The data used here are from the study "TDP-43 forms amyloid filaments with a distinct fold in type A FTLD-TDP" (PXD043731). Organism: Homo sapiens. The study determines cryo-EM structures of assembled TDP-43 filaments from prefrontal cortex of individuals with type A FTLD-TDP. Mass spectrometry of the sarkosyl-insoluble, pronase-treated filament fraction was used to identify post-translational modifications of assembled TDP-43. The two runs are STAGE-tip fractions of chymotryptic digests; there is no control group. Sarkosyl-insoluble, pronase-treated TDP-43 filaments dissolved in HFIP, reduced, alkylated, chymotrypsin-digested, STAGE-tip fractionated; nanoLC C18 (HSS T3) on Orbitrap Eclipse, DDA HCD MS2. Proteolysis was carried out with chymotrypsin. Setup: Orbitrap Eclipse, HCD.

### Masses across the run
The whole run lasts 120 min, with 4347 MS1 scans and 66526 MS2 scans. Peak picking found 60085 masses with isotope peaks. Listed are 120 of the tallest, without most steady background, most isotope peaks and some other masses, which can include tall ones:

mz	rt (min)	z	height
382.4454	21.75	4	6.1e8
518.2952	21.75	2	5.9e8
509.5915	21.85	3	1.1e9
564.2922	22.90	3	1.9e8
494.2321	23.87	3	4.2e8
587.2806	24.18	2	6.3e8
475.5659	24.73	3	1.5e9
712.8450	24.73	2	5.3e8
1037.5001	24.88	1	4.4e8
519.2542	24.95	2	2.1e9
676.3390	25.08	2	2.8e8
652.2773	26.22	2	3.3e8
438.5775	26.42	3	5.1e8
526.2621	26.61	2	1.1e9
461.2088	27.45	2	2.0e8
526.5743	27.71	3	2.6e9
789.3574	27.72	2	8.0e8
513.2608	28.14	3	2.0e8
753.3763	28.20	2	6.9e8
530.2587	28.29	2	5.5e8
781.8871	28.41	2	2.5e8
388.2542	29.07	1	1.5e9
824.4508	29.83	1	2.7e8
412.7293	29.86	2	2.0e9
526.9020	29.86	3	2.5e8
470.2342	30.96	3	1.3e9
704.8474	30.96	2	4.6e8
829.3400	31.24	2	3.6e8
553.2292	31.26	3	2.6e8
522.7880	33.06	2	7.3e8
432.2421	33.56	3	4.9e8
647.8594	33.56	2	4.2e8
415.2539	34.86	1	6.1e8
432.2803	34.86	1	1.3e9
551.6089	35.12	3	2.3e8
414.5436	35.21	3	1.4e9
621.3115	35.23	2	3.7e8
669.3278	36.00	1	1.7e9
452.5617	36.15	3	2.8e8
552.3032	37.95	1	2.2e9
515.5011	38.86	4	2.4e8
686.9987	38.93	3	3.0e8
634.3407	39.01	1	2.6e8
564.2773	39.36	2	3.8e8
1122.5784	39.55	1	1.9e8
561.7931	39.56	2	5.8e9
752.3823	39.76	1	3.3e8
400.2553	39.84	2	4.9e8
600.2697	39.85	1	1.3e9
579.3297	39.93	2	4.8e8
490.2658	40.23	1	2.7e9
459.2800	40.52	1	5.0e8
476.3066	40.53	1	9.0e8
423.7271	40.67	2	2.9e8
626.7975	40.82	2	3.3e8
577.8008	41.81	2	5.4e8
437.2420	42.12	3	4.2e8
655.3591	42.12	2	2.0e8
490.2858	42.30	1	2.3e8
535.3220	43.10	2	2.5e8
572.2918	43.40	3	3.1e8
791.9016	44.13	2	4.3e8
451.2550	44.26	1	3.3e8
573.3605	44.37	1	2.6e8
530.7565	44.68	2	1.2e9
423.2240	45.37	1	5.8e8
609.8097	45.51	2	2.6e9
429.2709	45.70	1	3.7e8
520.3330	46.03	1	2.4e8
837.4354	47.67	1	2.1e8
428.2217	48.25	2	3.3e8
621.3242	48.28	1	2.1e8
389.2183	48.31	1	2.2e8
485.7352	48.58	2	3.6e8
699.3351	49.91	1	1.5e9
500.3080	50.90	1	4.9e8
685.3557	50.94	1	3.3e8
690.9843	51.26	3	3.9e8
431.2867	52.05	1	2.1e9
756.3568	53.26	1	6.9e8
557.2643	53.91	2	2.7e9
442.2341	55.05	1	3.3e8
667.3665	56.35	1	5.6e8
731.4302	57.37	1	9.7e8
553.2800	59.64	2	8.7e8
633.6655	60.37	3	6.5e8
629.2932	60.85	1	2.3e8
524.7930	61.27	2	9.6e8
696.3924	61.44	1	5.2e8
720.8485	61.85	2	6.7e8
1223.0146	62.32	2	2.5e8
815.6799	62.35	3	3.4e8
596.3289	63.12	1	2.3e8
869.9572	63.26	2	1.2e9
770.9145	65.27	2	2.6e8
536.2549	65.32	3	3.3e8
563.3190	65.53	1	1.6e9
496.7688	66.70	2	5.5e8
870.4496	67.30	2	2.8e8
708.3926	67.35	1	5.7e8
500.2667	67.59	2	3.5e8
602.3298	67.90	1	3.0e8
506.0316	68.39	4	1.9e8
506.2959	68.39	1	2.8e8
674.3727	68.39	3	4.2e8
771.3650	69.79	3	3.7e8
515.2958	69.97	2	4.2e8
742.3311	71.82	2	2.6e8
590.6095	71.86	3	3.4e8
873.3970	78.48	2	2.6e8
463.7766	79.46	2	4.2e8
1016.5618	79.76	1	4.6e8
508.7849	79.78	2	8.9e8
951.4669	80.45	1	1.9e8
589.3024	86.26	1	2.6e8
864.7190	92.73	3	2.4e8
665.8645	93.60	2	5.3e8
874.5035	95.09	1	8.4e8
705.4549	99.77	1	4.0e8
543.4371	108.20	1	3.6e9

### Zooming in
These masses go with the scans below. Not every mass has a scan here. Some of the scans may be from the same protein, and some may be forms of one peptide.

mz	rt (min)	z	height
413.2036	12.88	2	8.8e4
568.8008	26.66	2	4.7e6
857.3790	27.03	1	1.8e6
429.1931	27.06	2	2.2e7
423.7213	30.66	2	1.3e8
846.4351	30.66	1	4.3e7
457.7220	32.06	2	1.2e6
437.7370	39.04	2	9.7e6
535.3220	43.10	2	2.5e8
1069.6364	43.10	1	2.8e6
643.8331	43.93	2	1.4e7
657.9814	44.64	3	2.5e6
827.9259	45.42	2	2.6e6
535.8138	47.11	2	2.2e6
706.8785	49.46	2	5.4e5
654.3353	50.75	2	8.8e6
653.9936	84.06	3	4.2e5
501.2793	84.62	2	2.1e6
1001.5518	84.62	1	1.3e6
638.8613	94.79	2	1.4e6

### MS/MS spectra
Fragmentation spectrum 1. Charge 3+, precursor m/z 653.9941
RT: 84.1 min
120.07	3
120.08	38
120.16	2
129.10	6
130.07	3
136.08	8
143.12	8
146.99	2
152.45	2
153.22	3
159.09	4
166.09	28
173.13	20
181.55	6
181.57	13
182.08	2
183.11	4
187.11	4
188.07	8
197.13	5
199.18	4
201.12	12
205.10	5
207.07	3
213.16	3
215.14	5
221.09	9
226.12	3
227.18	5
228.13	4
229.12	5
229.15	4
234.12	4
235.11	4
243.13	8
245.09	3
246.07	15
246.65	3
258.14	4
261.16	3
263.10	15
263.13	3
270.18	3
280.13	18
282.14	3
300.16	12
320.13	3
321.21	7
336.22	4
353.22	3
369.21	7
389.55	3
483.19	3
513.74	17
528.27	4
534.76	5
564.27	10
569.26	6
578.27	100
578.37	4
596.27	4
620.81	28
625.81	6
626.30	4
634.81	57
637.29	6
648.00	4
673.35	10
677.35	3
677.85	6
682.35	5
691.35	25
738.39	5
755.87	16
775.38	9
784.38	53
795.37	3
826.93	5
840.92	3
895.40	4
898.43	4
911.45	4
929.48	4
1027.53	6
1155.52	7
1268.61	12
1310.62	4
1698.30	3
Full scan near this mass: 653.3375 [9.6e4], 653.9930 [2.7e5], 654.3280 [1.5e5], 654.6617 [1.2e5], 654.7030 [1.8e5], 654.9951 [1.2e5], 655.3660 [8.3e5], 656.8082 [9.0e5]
Top hit: SLGTKADTHDEILEGLNF, probability 0.99
Source protein: Alpha-1-antitrypsin (SERPINA1, P01009)
Peak labels: 166.09 y1, 280.13 y2, 201.12 b2, 258.14 b3, 673.35 b7, 911.45 b9, 513.74 b10^2+, 1155.52 b11, 578.27 b11^2+, 1268.61 b12, 634.81 b12^2+, 691.35 b13^2+, 755.87 b14^2+, 784.38 b15^2+, 840.92 b16^2+, 263.10 y2-NH3, 183.11 b2-H2O, 569.26 b11-H2O^2+, 626.30 b12-NH3^2+, 682.35 b13-H2O^2+, 775.38 b15-H2O^2+, 173.13 a2, 199.18 internal IL-CO, 215.14 internal EI-CO, 227.18 internal IL, 228.13 internal LN, 243.13 internal EI, 282.14 internal LEG-H2O, 300.16 internal LEG, 120.08 imm(F)

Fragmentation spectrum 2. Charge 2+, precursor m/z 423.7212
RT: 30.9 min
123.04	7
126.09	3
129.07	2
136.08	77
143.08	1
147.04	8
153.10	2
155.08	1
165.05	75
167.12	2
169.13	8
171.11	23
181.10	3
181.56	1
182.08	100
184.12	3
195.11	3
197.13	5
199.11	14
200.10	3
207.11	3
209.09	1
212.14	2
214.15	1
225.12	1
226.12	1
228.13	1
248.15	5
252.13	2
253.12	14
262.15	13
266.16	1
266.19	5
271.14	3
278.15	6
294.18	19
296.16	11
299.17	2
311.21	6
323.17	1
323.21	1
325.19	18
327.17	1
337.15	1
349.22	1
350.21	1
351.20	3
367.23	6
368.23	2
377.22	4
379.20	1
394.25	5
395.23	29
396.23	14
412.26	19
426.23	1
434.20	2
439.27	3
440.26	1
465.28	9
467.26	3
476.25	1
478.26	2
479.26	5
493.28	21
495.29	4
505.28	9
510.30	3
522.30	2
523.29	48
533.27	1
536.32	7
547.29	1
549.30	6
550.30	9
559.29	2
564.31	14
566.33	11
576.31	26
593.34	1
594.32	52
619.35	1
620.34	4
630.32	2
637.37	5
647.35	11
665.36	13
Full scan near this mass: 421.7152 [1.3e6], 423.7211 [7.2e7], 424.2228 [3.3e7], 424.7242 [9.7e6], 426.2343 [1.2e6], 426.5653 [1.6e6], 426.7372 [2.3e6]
Top hit: TPPVQAAY, probability 0.98
Source protein: Hemoglobin subunit beta (HBB, P68871) (or a close relative)
Peak labels: 182.08 y1, 253.12 y2, 199.11 b2, 296.16 b3, 395.23 b4, 523.29 b5, 594.32 b6, 665.36 b7, 434.20 y4-H2O, 181.10 b2-H2O, 278.15 b3-H2O, 377.22 b4-H2O, 505.28 b5-H2O, 576.31 b6-H2O, 647.35 b7-H2O, 171.11 a2, 367.23 a4, 495.29 a5, 566.33 a6, 637.37 a7, 143.08 internal AA, 167.12 internal PP-CO, 169.13 internal PV-CO, 195.11 internal PP, 197.13 internal PV, 200.10 internal QA, 228.13 internal VQ, 271.14 internal QAA, 294.18 internal PPV, 299.17 internal VQA, 325.19 internal PVQ, 396.23 internal PVQA, 467.26 internal PVQAA, 493.28 internal PPVQA, 564.31 internal PPVQAA, 136.08 imm(Y)

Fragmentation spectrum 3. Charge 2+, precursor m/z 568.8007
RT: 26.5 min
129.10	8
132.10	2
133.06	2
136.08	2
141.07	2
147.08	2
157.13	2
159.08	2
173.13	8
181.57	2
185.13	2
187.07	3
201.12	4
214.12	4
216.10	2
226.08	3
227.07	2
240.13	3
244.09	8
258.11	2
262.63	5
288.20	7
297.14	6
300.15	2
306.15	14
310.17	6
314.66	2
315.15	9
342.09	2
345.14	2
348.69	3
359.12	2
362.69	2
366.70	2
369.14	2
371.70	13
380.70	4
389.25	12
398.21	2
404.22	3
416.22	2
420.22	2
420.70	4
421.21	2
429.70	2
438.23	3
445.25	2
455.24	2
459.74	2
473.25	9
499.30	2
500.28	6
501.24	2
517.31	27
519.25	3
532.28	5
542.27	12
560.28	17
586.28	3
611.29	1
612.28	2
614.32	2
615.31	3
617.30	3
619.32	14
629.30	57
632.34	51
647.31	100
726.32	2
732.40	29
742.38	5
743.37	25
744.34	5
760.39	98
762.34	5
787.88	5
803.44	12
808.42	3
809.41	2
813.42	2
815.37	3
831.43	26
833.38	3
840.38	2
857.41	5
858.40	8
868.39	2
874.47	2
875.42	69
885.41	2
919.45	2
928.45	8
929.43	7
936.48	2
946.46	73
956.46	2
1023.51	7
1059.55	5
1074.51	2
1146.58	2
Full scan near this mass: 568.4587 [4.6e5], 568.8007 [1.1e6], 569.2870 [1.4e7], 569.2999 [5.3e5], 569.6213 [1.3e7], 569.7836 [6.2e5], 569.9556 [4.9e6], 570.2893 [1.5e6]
Top hit: LSQEQIQKY, probability 0.80 / something else, probability 0.20
Source protein: Reticulon-1 (RTN1, Q16799), if the peptide is right
Peak labels: 310.17 y2, 438.23 y3, 808.42 y6, 936.48 y7, 1023.51 y8, 201.12 b2, 586.28 b5, 420.22 y3-H2O, 421.21 y3-NH3, 919.45 y7-NH3, 459.74 y7-H2O^2+, 809.41 b7-H2O, 173.13 a2, 560.28 prec-NH3^2+, 136.08 imm(Y)

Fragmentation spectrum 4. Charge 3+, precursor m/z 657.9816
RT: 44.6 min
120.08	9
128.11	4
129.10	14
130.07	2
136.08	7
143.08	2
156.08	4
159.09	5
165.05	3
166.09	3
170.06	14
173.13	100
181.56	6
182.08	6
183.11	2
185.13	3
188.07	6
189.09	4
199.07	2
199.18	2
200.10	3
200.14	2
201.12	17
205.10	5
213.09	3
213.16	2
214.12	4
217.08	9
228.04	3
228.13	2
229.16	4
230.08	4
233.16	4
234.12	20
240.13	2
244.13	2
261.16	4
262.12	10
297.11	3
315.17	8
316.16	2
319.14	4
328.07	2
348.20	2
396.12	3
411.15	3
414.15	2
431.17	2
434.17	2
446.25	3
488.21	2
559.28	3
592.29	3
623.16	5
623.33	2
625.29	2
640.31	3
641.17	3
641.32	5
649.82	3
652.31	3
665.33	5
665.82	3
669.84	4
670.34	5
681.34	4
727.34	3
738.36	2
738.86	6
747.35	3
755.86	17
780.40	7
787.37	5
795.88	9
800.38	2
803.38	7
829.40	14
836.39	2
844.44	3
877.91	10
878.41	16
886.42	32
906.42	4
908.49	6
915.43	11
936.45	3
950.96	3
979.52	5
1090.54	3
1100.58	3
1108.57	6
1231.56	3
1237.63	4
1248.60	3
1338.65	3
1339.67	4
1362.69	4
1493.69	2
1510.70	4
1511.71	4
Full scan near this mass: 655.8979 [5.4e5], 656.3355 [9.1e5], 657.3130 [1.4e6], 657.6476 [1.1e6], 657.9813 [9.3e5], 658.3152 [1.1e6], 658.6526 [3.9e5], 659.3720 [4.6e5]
Top hit: TVNFGDTEEAKKQINDY, probability 0.99
Source protein: Alpha-1-antitrypsin (SERPINA1, P01009)
Peak labels: 182.08 y1, 297.11 y2, 411.15 y3, 780.40 y6, 908.49 y7, 979.52 y8, 1108.57 y9, 1237.63 y10, 1338.65 y11, 669.84 y11^2+, 727.34 y12^2+, 1510.70 y13, 755.86 y13^2+, 829.40 y14^2+, 886.42 y15^2+, 201.12 b2, 315.17 b3, 1090.54 y9-H2O, 1493.69 y13-NH3, 747.35 y13-NH3^2+, 877.91 y15-NH3^2+, 183.11 b2-H2O, 173.13 a2, 652.31 prec-NH3^3+, 189.09 internal DT-CO, 199.07 internal DT-H2O, 200.14 internal AK, 205.10 internal FG, 214.12 internal VN, 217.08 internal DT, 228.13 internal IN, 230.08 internal ND, 234.12 internal NF-CO, 262.12 internal NF, 319.14 internal NFG, 434.17 internal NFGD, 120.08 imm(F), 136.08 imm(Y), 670.34 y11^2+ 13C, 878.41 y15-NH3^2+ 13C, 1339.67 y11 13C, 1511.71 y13 13C

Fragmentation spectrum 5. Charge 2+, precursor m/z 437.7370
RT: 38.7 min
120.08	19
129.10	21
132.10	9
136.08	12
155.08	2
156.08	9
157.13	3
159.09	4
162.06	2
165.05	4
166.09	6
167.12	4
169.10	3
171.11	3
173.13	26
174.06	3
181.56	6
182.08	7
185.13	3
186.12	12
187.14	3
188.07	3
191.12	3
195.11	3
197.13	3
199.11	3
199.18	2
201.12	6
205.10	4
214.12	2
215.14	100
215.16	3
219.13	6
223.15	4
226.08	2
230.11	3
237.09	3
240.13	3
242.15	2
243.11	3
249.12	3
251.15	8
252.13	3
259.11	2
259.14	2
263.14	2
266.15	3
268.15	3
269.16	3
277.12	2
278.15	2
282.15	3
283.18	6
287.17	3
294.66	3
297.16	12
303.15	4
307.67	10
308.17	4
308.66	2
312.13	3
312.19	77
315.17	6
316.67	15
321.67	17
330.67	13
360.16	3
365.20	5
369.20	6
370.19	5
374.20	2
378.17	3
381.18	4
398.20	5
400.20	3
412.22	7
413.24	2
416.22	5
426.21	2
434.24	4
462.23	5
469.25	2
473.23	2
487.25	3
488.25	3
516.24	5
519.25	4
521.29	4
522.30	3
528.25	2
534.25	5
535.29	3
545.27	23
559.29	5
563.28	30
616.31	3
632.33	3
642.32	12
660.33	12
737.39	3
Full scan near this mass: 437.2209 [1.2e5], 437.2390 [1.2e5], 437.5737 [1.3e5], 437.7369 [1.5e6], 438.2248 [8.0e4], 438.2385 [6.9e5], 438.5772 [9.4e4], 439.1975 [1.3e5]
Top hit: GKEFTPPV, probability 0.98
Source protein: Hemoglobin subunit beta (HBB, P68871) (or a close relative)
Peak labels: 215.14 y2, 312.19 y3, 413.24 y4, 186.12 b2, 315.17 b3, 462.23 b4, 563.28 b5, 282.15 b5^2+, 660.33 b6, 330.67 b6^2+, 197.13 y2-H2O, 169.10 b2-NH3, 545.27 b5-H2O, 642.32 b6-H2O, 321.67 b6-H2O^2+, 370.19 b7-H2O^2+, 287.17 a3, 434.24 a4, 535.29 a5, 167.12 internal PP-CO, 171.11 internal TP-CO, 195.11 internal PP, 199.11 internal TP, 249.12 internal FT, 277.12 internal EF, 360.16 internal EFT-H2O, 378.17 internal EFT, 120.08 imm(F)

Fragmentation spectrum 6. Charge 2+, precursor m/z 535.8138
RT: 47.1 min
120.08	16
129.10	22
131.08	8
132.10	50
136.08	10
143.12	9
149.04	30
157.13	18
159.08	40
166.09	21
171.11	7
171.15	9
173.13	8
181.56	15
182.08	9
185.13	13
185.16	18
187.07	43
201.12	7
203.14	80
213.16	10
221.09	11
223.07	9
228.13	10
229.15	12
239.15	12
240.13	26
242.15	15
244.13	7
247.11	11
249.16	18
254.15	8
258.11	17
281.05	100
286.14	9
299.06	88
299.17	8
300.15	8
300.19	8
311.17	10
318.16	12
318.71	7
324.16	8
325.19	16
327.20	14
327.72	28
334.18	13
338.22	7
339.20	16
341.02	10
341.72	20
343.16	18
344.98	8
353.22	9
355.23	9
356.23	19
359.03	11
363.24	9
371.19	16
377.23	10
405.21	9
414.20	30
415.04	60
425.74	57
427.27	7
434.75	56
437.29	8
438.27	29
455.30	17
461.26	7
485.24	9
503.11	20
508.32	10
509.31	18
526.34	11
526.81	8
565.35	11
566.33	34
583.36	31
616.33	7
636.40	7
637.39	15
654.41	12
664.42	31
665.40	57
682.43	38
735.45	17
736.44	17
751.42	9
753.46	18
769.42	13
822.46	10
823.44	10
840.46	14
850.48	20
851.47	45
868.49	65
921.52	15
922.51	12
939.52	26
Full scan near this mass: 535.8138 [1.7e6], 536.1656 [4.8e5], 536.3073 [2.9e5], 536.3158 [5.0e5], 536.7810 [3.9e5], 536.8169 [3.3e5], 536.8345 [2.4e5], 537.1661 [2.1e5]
Top hit: QKVVAGVAN(deam)AL, probability 0.99
Source protein: Hemoglobin subunit beta (HBB, P68871) (or a close relative)
Peak labels: 132.10 y1, 203.14 y2, 318.16 y3, 616.33 y7, 356.23 b3, 455.30 b4, 526.34 b5, 583.36 b6, 682.43 b7, 341.72 b7^2+, 753.46 b8, 377.23 b8^2+, 868.49 b9, 434.75 b9^2+, 939.52 b10, 185.13 y2-H2O, 300.15 y3-H2O, 371.19 y4-H2O, 239.15 b2-H2O, 240.13 b2-NH3, 338.22 b3-H2O, 339.20 b3-NH3, 437.29 b4-H2O, 438.27 b4-NH3, 508.32 b5-H2O, 509.31 b5-NH3, 565.35 b6-H2O, 566.33 b6-NH3, 664.42 b7-H2O, 665.40 b7-NH3, 735.45 b8-H2O, 736.44 b8-NH3, 850.48 b9-H2O, 851.47 b9-NH3, 425.74 b9-H2O^2+, 921.52 b10-H2O, 922.51 b10-NH3, 461.26 b10-H2O^2+, 526.81 prec-H2O^2+, 143.12 internal VA-CO, 159.08 internal AN(deam)-CO, 171.11 internal VA, 187.07 internal AN(deam), 228.13 internal VAG, 258.11 internal AN(deam)A, 286.14 internal VAN(deam), 299.17 internal AGVA, 327.20 internal VVAG, 343.16 internal GVAN(deam)

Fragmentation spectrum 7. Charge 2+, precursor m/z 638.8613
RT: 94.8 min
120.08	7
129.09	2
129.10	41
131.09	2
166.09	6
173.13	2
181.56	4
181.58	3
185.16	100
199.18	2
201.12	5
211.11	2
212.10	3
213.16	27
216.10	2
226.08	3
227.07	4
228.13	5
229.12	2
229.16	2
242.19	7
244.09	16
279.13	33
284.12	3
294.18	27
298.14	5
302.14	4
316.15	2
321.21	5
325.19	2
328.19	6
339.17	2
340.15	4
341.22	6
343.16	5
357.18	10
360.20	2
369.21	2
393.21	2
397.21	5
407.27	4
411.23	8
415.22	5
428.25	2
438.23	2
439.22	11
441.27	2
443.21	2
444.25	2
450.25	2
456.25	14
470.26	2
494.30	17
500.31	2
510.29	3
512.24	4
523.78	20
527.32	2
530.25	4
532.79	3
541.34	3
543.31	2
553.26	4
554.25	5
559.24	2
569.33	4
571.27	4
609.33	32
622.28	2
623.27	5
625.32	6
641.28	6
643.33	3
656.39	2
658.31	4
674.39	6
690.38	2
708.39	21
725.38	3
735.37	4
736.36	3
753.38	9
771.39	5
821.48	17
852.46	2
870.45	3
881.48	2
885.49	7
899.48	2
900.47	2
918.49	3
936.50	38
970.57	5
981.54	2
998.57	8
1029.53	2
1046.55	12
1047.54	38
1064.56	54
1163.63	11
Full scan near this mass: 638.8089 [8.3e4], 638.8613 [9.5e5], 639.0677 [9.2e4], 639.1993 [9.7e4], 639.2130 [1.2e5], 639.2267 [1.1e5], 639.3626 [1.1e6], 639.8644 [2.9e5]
Top hit: LVQDLVDSLKF, probability 0.99
Source protein: Reticulon-1 (RTN1, Q16799)
Peak labels: 166.09 y1, 294.18 y2, 407.27 y3, 494.30 y4, 609.33 y5, 708.39 y6, 821.48 y7, 936.50 y8, 1064.56 y9, 532.79 y9^2+, 1163.63 y10, 213.16 b2, 341.22 b3, 456.25 b4, 569.33 b5, 870.45 b8, 690.38 y6-H2O, 918.49 y8-H2O, 1046.55 y9-H2O, 1047.54 y9-NH3, 523.78 y9-H2O^2+, 438.23 b4-H2O, 439.22 b4-NH3, 185.16 a2, 428.25 a4, 541.34 a5, 173.13 internal SL-CO, 201.12 internal SL, 216.10 internal QD-CO, 228.13 internal VQ, 229.12 internal DL, 242.19 internal LK, 244.09 internal QD, 284.12 internal VDS-H2O, 298.14 internal DSL-H2O, 302.14 internal VDS, 316.15 internal DSL, 328.19 internal DLV, 343.16 internal VQD, 357.18 internal QDL, 415.22 internal LVDS, 443.21 internal DLVD, 120.08 imm(F)

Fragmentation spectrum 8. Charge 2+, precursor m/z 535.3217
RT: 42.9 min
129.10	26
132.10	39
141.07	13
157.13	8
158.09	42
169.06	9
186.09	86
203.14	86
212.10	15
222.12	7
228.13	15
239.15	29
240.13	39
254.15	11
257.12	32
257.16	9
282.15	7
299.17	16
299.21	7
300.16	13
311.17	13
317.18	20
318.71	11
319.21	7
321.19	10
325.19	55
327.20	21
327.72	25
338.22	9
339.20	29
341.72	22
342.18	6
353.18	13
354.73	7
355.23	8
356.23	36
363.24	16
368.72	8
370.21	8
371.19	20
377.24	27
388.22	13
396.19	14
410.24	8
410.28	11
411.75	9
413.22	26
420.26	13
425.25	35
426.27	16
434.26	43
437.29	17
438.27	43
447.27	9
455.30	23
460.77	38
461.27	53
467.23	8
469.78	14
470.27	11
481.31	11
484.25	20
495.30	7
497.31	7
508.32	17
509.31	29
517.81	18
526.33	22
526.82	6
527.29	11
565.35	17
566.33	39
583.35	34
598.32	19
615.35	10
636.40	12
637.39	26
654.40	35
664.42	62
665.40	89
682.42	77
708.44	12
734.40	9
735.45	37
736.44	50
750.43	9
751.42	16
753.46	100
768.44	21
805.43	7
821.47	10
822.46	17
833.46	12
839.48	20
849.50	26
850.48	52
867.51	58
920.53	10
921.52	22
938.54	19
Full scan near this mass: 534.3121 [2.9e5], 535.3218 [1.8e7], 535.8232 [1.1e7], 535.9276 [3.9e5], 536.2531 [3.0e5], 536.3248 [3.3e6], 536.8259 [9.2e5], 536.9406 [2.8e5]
Relative to scan 6, this peptide measures about 0.98 Da lighter. The peaks in common include that scan's b4, b6, b7, b7^2+, b8, b8^2+, y1 and y2. Moved by the same mass, divided by the ion's charge: that scan's b9 to 867.51, b9^2+ to 434.26, b10 to 938.54, y3 to 317.18, y7 to 615.35.
Top hit: QKVVAGVANAL, probability 0.99
Source protein: Hemoglobin subunit beta (HBB, P68871) (or a close relative)
Peak labels: 132.10 y1, 203.14 y2, 317.18 y3, 388.22 y4, 615.35 y7, 257.16 b2, 356.23 b3, 455.30 b4, 583.35 b6, 682.42 b7, 341.72 b7^2+, 753.46 b8, 377.24 b8^2+, 867.51 b9, 434.26 b9^2+, 938.54 b10, 469.78 b10^2+, 299.17 y3-H2O, 300.16 y3-NH3, 370.21 y4-H2O, 371.19 y4-NH3, 527.29 y6-NH3, 598.32 y7-NH3, 239.15 b2-H2O, 240.13 b2-NH3, 338.22 b3-H2O, 339.20 b3-NH3, 437.29 b4-H2O, 438.27 b4-NH3, 508.32 b5-H2O, 509.31 b5-NH3, 565.35 b6-H2O, 566.33 b6-NH3, 664.42 b7-H2O, 665.40 b7-NH3, 735.45 b8-H2O, 736.44 b8-NH3, 368.72 b8-NH3^2+, 849.50 b9-H2O, 850.48 b9-NH3, 425.25 b9-H2O^2+, 920.53 b10-H2O, 921.52 b10-NH3, 460.77 b10-H2O^2+, 461.27 b10-NH3^2+, 158.09 internal AN-CO, 186.09 internal AN, 228.13 internal VAG, 257.12 internal ANA, 327.20 internal VVAG, 342.18 internal GVAN

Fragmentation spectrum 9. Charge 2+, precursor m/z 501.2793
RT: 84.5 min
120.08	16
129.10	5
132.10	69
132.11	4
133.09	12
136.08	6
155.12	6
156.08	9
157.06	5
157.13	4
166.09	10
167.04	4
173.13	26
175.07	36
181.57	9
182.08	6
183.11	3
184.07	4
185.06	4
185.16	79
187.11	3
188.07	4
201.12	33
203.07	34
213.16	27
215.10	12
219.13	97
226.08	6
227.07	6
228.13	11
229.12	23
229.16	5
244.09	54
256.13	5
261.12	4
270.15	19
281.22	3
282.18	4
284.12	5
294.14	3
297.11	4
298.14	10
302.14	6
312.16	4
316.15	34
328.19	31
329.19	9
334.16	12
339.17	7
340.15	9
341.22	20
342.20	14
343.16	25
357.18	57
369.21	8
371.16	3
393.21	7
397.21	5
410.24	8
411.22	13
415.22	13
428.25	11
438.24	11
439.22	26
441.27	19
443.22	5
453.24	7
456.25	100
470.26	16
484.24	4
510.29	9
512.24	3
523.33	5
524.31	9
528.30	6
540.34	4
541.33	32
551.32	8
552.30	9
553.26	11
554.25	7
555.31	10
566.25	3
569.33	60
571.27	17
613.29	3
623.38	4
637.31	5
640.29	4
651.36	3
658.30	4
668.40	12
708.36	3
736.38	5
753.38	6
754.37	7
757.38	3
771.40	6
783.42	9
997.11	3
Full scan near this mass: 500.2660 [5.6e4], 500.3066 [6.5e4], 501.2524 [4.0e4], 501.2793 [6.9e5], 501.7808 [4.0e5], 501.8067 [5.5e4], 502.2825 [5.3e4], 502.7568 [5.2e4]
Relative to scan 7, the neutral mass is about 275.16 Da lighter. The peaks in common include scan 7's b2, b3, b4 and b5. Moved by the same mass: that scan's y3 to 132.10 (y1 here), y4 to 219.13 (y2 here), y5 to 334.16 (y3 here).
Top hit: LVQDLVDSL, probability 0.95
Source protein: Reticulon-1 (RTN1, Q16799)
Peak labels: 132.10 y1, 219.13 y2, 334.16 y3, 213.16 b2, 341.22 b3, 456.25 b4, 569.33 b5, 668.40 b6, 783.42 b7, 201.12 y2-H2O, 316.15 y3-H2O, 415.22 y4-H2O, 528.30 y5-H2O, 771.40 y7-H2O, 438.24 b4-H2O, 439.22 b4-NH3, 551.32 b5-H2O, 552.30 b5-NH3, 185.16 a2, 428.25 a4, 541.33 a5, 175.07 internal DS-CO, 185.06 internal DS-H2O, 187.11 internal VD-CO, 203.07 internal DS, 215.10 internal VD, 228.13 internal VQ, 229.12 internal DL, 244.09 internal QD, 284.12 internal VDS-H2O, 302.14 internal VDS, 328.19 internal DLV, 343.16 internal VQD, 357.18 internal QDL

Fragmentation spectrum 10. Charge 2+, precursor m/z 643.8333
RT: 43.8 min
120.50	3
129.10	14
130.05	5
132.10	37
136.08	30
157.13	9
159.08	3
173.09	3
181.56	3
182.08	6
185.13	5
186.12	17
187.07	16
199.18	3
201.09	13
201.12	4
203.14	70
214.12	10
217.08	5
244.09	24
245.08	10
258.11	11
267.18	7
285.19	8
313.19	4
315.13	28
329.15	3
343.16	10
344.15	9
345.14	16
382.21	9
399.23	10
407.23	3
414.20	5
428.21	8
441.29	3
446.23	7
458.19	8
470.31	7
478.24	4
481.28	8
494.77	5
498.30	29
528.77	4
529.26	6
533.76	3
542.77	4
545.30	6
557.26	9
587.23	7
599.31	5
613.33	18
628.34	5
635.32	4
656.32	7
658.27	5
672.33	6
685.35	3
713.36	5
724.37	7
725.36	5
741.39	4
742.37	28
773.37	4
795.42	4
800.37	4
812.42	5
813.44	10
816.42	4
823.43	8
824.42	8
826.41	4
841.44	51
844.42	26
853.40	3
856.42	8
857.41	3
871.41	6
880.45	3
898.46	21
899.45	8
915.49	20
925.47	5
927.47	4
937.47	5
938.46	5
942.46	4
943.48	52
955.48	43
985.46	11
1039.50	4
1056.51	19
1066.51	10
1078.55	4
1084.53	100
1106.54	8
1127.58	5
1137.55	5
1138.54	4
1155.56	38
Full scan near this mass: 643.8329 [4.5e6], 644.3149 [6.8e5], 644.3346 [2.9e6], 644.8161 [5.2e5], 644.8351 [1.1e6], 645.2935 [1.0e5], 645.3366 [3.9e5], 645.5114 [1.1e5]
Top hit: GKVNVDEVGGEAL, probability 0.99
Source protein: Hemoglobin subunit beta (HBB, P68871) (or a close relative)
Peak labels: 132.10 y1, 203.14 y2, 446.23 y5, 545.30 y6, 186.12 b2, 285.19 b3, 399.23 b4, 498.30 b5, 613.33 b6, 742.37 b7, 841.44 b8, 898.46 b9, 955.48 b10, 478.24 b10^2+, 1084.53 b11, 542.77 b11^2+, 1155.56 b12, 185.13 y2-H2O, 428.21 y5-H2O, 656.32 y7-H2O, 267.18 b3-H2O, 382.21 b4-NH3, 481.28 b5-NH3, 724.37 b7-H2O, 823.43 b8-H2O, 824.42 b8-NH3, 880.45 b9-H2O, 937.47 b10-H2O, 938.46 b10-NH3, 1066.51 b11-H2O, 533.76 b11-H2O^2+, 1137.55 b12-H2O, 1138.54 b12-NH3, 470.31 a5, 635.32 prec-NH3^2+, 159.08 internal GE-CO, 173.09 internal EA-CO, 187.07 internal GE, 201.09 internal EA, 214.12 internal VN, 217.08 internal DE-CO, 244.09 internal GGE, 245.08 internal DE, 258.11 internal GEA, 313.19 internal VNV, 315.13 internal GGEA, 329.15 internal NVD, 343.16 internal EVGG, 344.15 internal VDE, 441.29 internal KVNV, 458.19 internal NVDE

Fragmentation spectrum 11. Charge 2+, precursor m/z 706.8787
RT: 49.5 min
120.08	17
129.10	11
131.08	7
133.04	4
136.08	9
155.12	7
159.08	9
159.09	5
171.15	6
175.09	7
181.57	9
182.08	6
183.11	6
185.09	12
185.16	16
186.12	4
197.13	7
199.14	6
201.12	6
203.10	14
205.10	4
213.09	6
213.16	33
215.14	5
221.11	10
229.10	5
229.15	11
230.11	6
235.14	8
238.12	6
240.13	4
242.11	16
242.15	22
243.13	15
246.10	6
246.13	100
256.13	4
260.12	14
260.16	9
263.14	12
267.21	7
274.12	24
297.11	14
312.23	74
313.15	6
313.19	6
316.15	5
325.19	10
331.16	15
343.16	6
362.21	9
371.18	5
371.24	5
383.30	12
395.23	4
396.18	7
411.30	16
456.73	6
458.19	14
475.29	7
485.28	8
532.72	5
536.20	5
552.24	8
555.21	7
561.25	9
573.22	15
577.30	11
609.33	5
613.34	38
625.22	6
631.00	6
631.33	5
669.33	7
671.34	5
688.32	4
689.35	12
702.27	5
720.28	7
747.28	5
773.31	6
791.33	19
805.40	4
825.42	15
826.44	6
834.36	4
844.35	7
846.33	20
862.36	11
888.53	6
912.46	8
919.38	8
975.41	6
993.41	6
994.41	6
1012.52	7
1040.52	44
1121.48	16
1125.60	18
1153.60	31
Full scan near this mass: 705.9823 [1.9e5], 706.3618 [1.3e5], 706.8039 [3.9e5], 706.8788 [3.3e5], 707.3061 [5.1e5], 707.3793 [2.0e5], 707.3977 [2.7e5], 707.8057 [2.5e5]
Top hit: RTLNQPDSQLQL, probability 0.99
Source protein: Alpha-1-antitrypsin (SERPINA1, P01009)
Peak labels: 260.16 y2, 371.24 b3, 485.28 b4, 613.34 b5, 825.42 b7, 912.46 b8, 456.73 b8^2+, 1040.52 b9, 1153.60 b10, 577.30 b10^2+, 242.15 y2-H2O, 243.13 y2-NH3, 1012.52 a9, 1125.60 a10

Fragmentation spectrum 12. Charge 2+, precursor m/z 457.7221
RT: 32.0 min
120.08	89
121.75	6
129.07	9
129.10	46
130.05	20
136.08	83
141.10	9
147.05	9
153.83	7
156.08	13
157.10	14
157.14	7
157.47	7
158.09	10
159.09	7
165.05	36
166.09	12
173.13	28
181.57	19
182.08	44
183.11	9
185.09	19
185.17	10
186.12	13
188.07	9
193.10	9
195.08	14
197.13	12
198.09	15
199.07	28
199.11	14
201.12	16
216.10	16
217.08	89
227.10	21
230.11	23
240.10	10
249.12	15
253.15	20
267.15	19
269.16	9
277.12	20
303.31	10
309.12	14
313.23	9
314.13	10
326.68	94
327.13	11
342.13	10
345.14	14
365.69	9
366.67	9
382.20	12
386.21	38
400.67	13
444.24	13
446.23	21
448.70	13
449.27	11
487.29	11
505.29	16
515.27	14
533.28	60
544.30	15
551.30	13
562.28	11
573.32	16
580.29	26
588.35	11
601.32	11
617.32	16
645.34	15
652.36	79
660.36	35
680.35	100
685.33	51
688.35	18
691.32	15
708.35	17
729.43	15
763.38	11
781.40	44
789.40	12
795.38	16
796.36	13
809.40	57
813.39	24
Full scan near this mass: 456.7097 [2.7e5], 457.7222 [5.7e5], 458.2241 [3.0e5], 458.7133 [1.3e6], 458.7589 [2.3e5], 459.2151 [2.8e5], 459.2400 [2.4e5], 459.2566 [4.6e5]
Top hit: TQRFFES, probability 0.99
Source protein: Hemoglobin subunit beta (HBB, P68871) (or a close relative)
Peak labels: 685.33 y5, 813.39 y6, 230.11 b2, 386.21 b3, 533.28 b4, 267.15 b4^2+, 680.35 b5, 809.40 b6, 217.08 y2-H2O, 795.38 y6-H2O, 796.36 y6-NH3, 515.27 b4-H2O, 505.29 a4, 652.36 a5, 781.40 a6, 580.29 internal RFFE, 120.08 imm(F)

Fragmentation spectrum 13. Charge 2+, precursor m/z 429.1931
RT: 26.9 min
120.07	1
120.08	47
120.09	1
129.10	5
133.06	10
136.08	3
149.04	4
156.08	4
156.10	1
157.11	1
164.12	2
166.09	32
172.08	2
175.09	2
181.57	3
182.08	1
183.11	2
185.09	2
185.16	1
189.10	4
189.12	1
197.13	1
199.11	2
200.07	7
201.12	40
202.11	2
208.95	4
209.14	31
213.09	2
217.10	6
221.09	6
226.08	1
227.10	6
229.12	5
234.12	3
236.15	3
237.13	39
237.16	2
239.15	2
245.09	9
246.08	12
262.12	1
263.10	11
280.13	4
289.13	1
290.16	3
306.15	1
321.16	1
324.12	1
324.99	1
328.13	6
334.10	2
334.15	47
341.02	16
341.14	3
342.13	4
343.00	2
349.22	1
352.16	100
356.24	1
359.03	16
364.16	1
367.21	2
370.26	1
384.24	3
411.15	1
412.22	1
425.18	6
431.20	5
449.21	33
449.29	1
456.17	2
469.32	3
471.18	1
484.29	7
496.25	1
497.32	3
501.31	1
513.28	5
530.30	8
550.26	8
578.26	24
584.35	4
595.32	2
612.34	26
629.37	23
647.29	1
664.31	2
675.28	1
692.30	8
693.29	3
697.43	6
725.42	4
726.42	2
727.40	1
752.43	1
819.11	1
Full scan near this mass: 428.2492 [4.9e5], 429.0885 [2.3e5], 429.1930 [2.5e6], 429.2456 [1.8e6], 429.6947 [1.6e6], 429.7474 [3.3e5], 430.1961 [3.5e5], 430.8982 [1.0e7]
Top hit: HVDPENF, probability 0.98
Source protein: Hemoglobin subunit beta (HBB, P68871) (or a close relative)
Peak labels: 166.09 y1, 280.13 y2, 237.13 b2, 352.16 b3, 449.21 b4, 578.26 b5, 692.30 b6, 262.12 y2-H2O, 263.10 y2-NH3, 334.15 b3-H2O, 431.20 b4-H2O, 209.14 a2, 550.26 a5, 664.31 a6, 185.09 internal DP-CO, 199.11 internal PE-CO, 213.09 internal DP, 227.10 internal PE, 324.12 internal DPE-H2O, 341.14 internal PEN, 342.13 internal DPE, 456.17 internal DPEN, 120.08 imm(F)

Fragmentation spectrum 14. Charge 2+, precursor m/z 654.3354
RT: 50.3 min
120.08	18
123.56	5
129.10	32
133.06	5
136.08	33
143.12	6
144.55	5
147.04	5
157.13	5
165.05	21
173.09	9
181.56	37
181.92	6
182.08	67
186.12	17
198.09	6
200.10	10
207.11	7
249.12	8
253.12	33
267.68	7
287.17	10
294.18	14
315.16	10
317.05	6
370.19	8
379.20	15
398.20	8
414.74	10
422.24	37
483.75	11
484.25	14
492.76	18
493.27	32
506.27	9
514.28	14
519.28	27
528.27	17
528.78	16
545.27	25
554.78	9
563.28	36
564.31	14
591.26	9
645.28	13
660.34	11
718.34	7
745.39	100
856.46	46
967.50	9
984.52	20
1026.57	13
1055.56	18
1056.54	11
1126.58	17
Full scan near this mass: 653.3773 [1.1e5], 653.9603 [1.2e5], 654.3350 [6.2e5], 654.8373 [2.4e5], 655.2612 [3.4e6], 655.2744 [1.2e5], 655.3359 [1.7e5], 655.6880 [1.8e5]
Relative to scan 5, the neutral mass is about 433.20 Da heavier. Recurring here: scan 5's b2, b3, b5 and b6. Shifted by that mass: scan 5's y3 to 745.39 (y7 here).
Top hit: GKEFTPPVQAAY, probability 0.99
Source protein: Hemoglobin subunit beta (HBB, P68871) (or a close relative)
Peak labels: 182.08 y1, 253.12 y2, 745.39 y7, 186.12 b2, 315.16 b3, 563.28 b5, 660.34 b6, 379.20 b7^2+, 856.46 b8, 984.52 b9, 492.76 b9^2+, 1055.56 b10, 528.27 b10^2+, 1126.58 b11, 545.27 b5-H2O, 370.19 b7-H2O^2+, 967.50 b9-NH3, 483.75 b9-H2O^2+, 484.25 b9-NH3^2+, 519.28 b10-H2O^2+, 554.78 b11-H2O^2+, 287.17 a3, 200.10 internal QA, 249.12 internal FT, 294.18 internal PPV, 422.24 internal PPVQ, 564.31 internal PPVQAA, 120.08 imm(F), 136.08 imm(Y)

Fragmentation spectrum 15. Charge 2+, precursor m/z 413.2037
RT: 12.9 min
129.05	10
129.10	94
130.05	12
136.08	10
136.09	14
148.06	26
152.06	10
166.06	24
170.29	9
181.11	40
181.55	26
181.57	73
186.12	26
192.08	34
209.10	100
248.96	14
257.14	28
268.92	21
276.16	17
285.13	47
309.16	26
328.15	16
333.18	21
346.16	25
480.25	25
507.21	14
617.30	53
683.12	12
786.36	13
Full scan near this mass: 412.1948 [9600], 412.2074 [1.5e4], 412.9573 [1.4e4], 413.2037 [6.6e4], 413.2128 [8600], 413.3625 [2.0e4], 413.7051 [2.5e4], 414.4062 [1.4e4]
Top hit: AHHFGKE, probability 0.99
Source protein: Hemoglobin subunit beta (HBB, P68871) (or a close relative)
Peak labels: 148.06 y1, 276.16 y2, 333.18 y3, 480.25 y4, 617.30 y5, 309.16 y5^2+, 209.10 b2, 346.16 b3, 130.05 y1-H2O, 328.15 b3-H2O, 181.11 a2, 186.12 internal GK, 257.14 internal HF-CO, 285.13 internal HF

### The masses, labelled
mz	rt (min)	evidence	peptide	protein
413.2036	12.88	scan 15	AHHFGKE	HBB (or a close relative)
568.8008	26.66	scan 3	LSQEQIQKY (uncertain)	RTN1, if the peptide is right
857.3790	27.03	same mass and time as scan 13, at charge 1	HVDPENF	HBB (or a close relative)
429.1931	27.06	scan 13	HVDPENF	HBB (or a close relative)
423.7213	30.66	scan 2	TPPVQAAY	HBB (or a close relative)
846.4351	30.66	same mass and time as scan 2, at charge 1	TPPVQAAY	HBB (or a close relative)
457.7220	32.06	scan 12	TQRFFES	HBB (or a close relative)
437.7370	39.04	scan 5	GKEFTPPV	HBB (or a close relative)
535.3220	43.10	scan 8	QKVVAGVANAL	HBB (or a close relative)
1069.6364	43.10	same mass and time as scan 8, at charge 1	QKVVAGVANAL	HBB (or a close relative)
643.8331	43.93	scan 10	GKVNVDEVGGEAL	HBB (or a close relative)
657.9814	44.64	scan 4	TVNFGDTEEAKKQINDY	SERPINA1
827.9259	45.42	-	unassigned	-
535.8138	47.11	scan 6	QKVVAGVAN(deam)AL	HBB (or a close relative)
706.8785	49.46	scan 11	RTLNQPDSQLQL	SERPINA1
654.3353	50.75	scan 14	GKEFTPPVQAAY	HBB (or a close relative)
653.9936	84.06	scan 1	SLGTKADTHDEILEGLNF	SERPINA1
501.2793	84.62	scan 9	LVQDLVDSL	RTN1
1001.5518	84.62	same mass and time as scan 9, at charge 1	LVQDLVDSL	RTN1
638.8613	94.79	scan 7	LVQDLVDSLKF	RTN1

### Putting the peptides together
- Scans 1, 4 and 11: 3 peptides of Alpha-1-antitrypsin (SERPINA1, P01009). These scans cover residues 89-106, 125-136 and 168-184 of its 418 residues.
- Scans 2, 5, 6, 8, 10, 12, 13, 14 and 15: 8 peptides of Hemoglobin subunit beta (HBB, P68871). These scans cover residues 17-29, 39-45, 98-104 and 116-142 of its 147 residues. 3 of the peptides could also come from a close relative.
- Scans 7 and 9: 2 peptides of Reticulon-1 (RTN1, Q16799). These scans cover residues 695-705 of its 776 residues. Scan 3 may belong here too.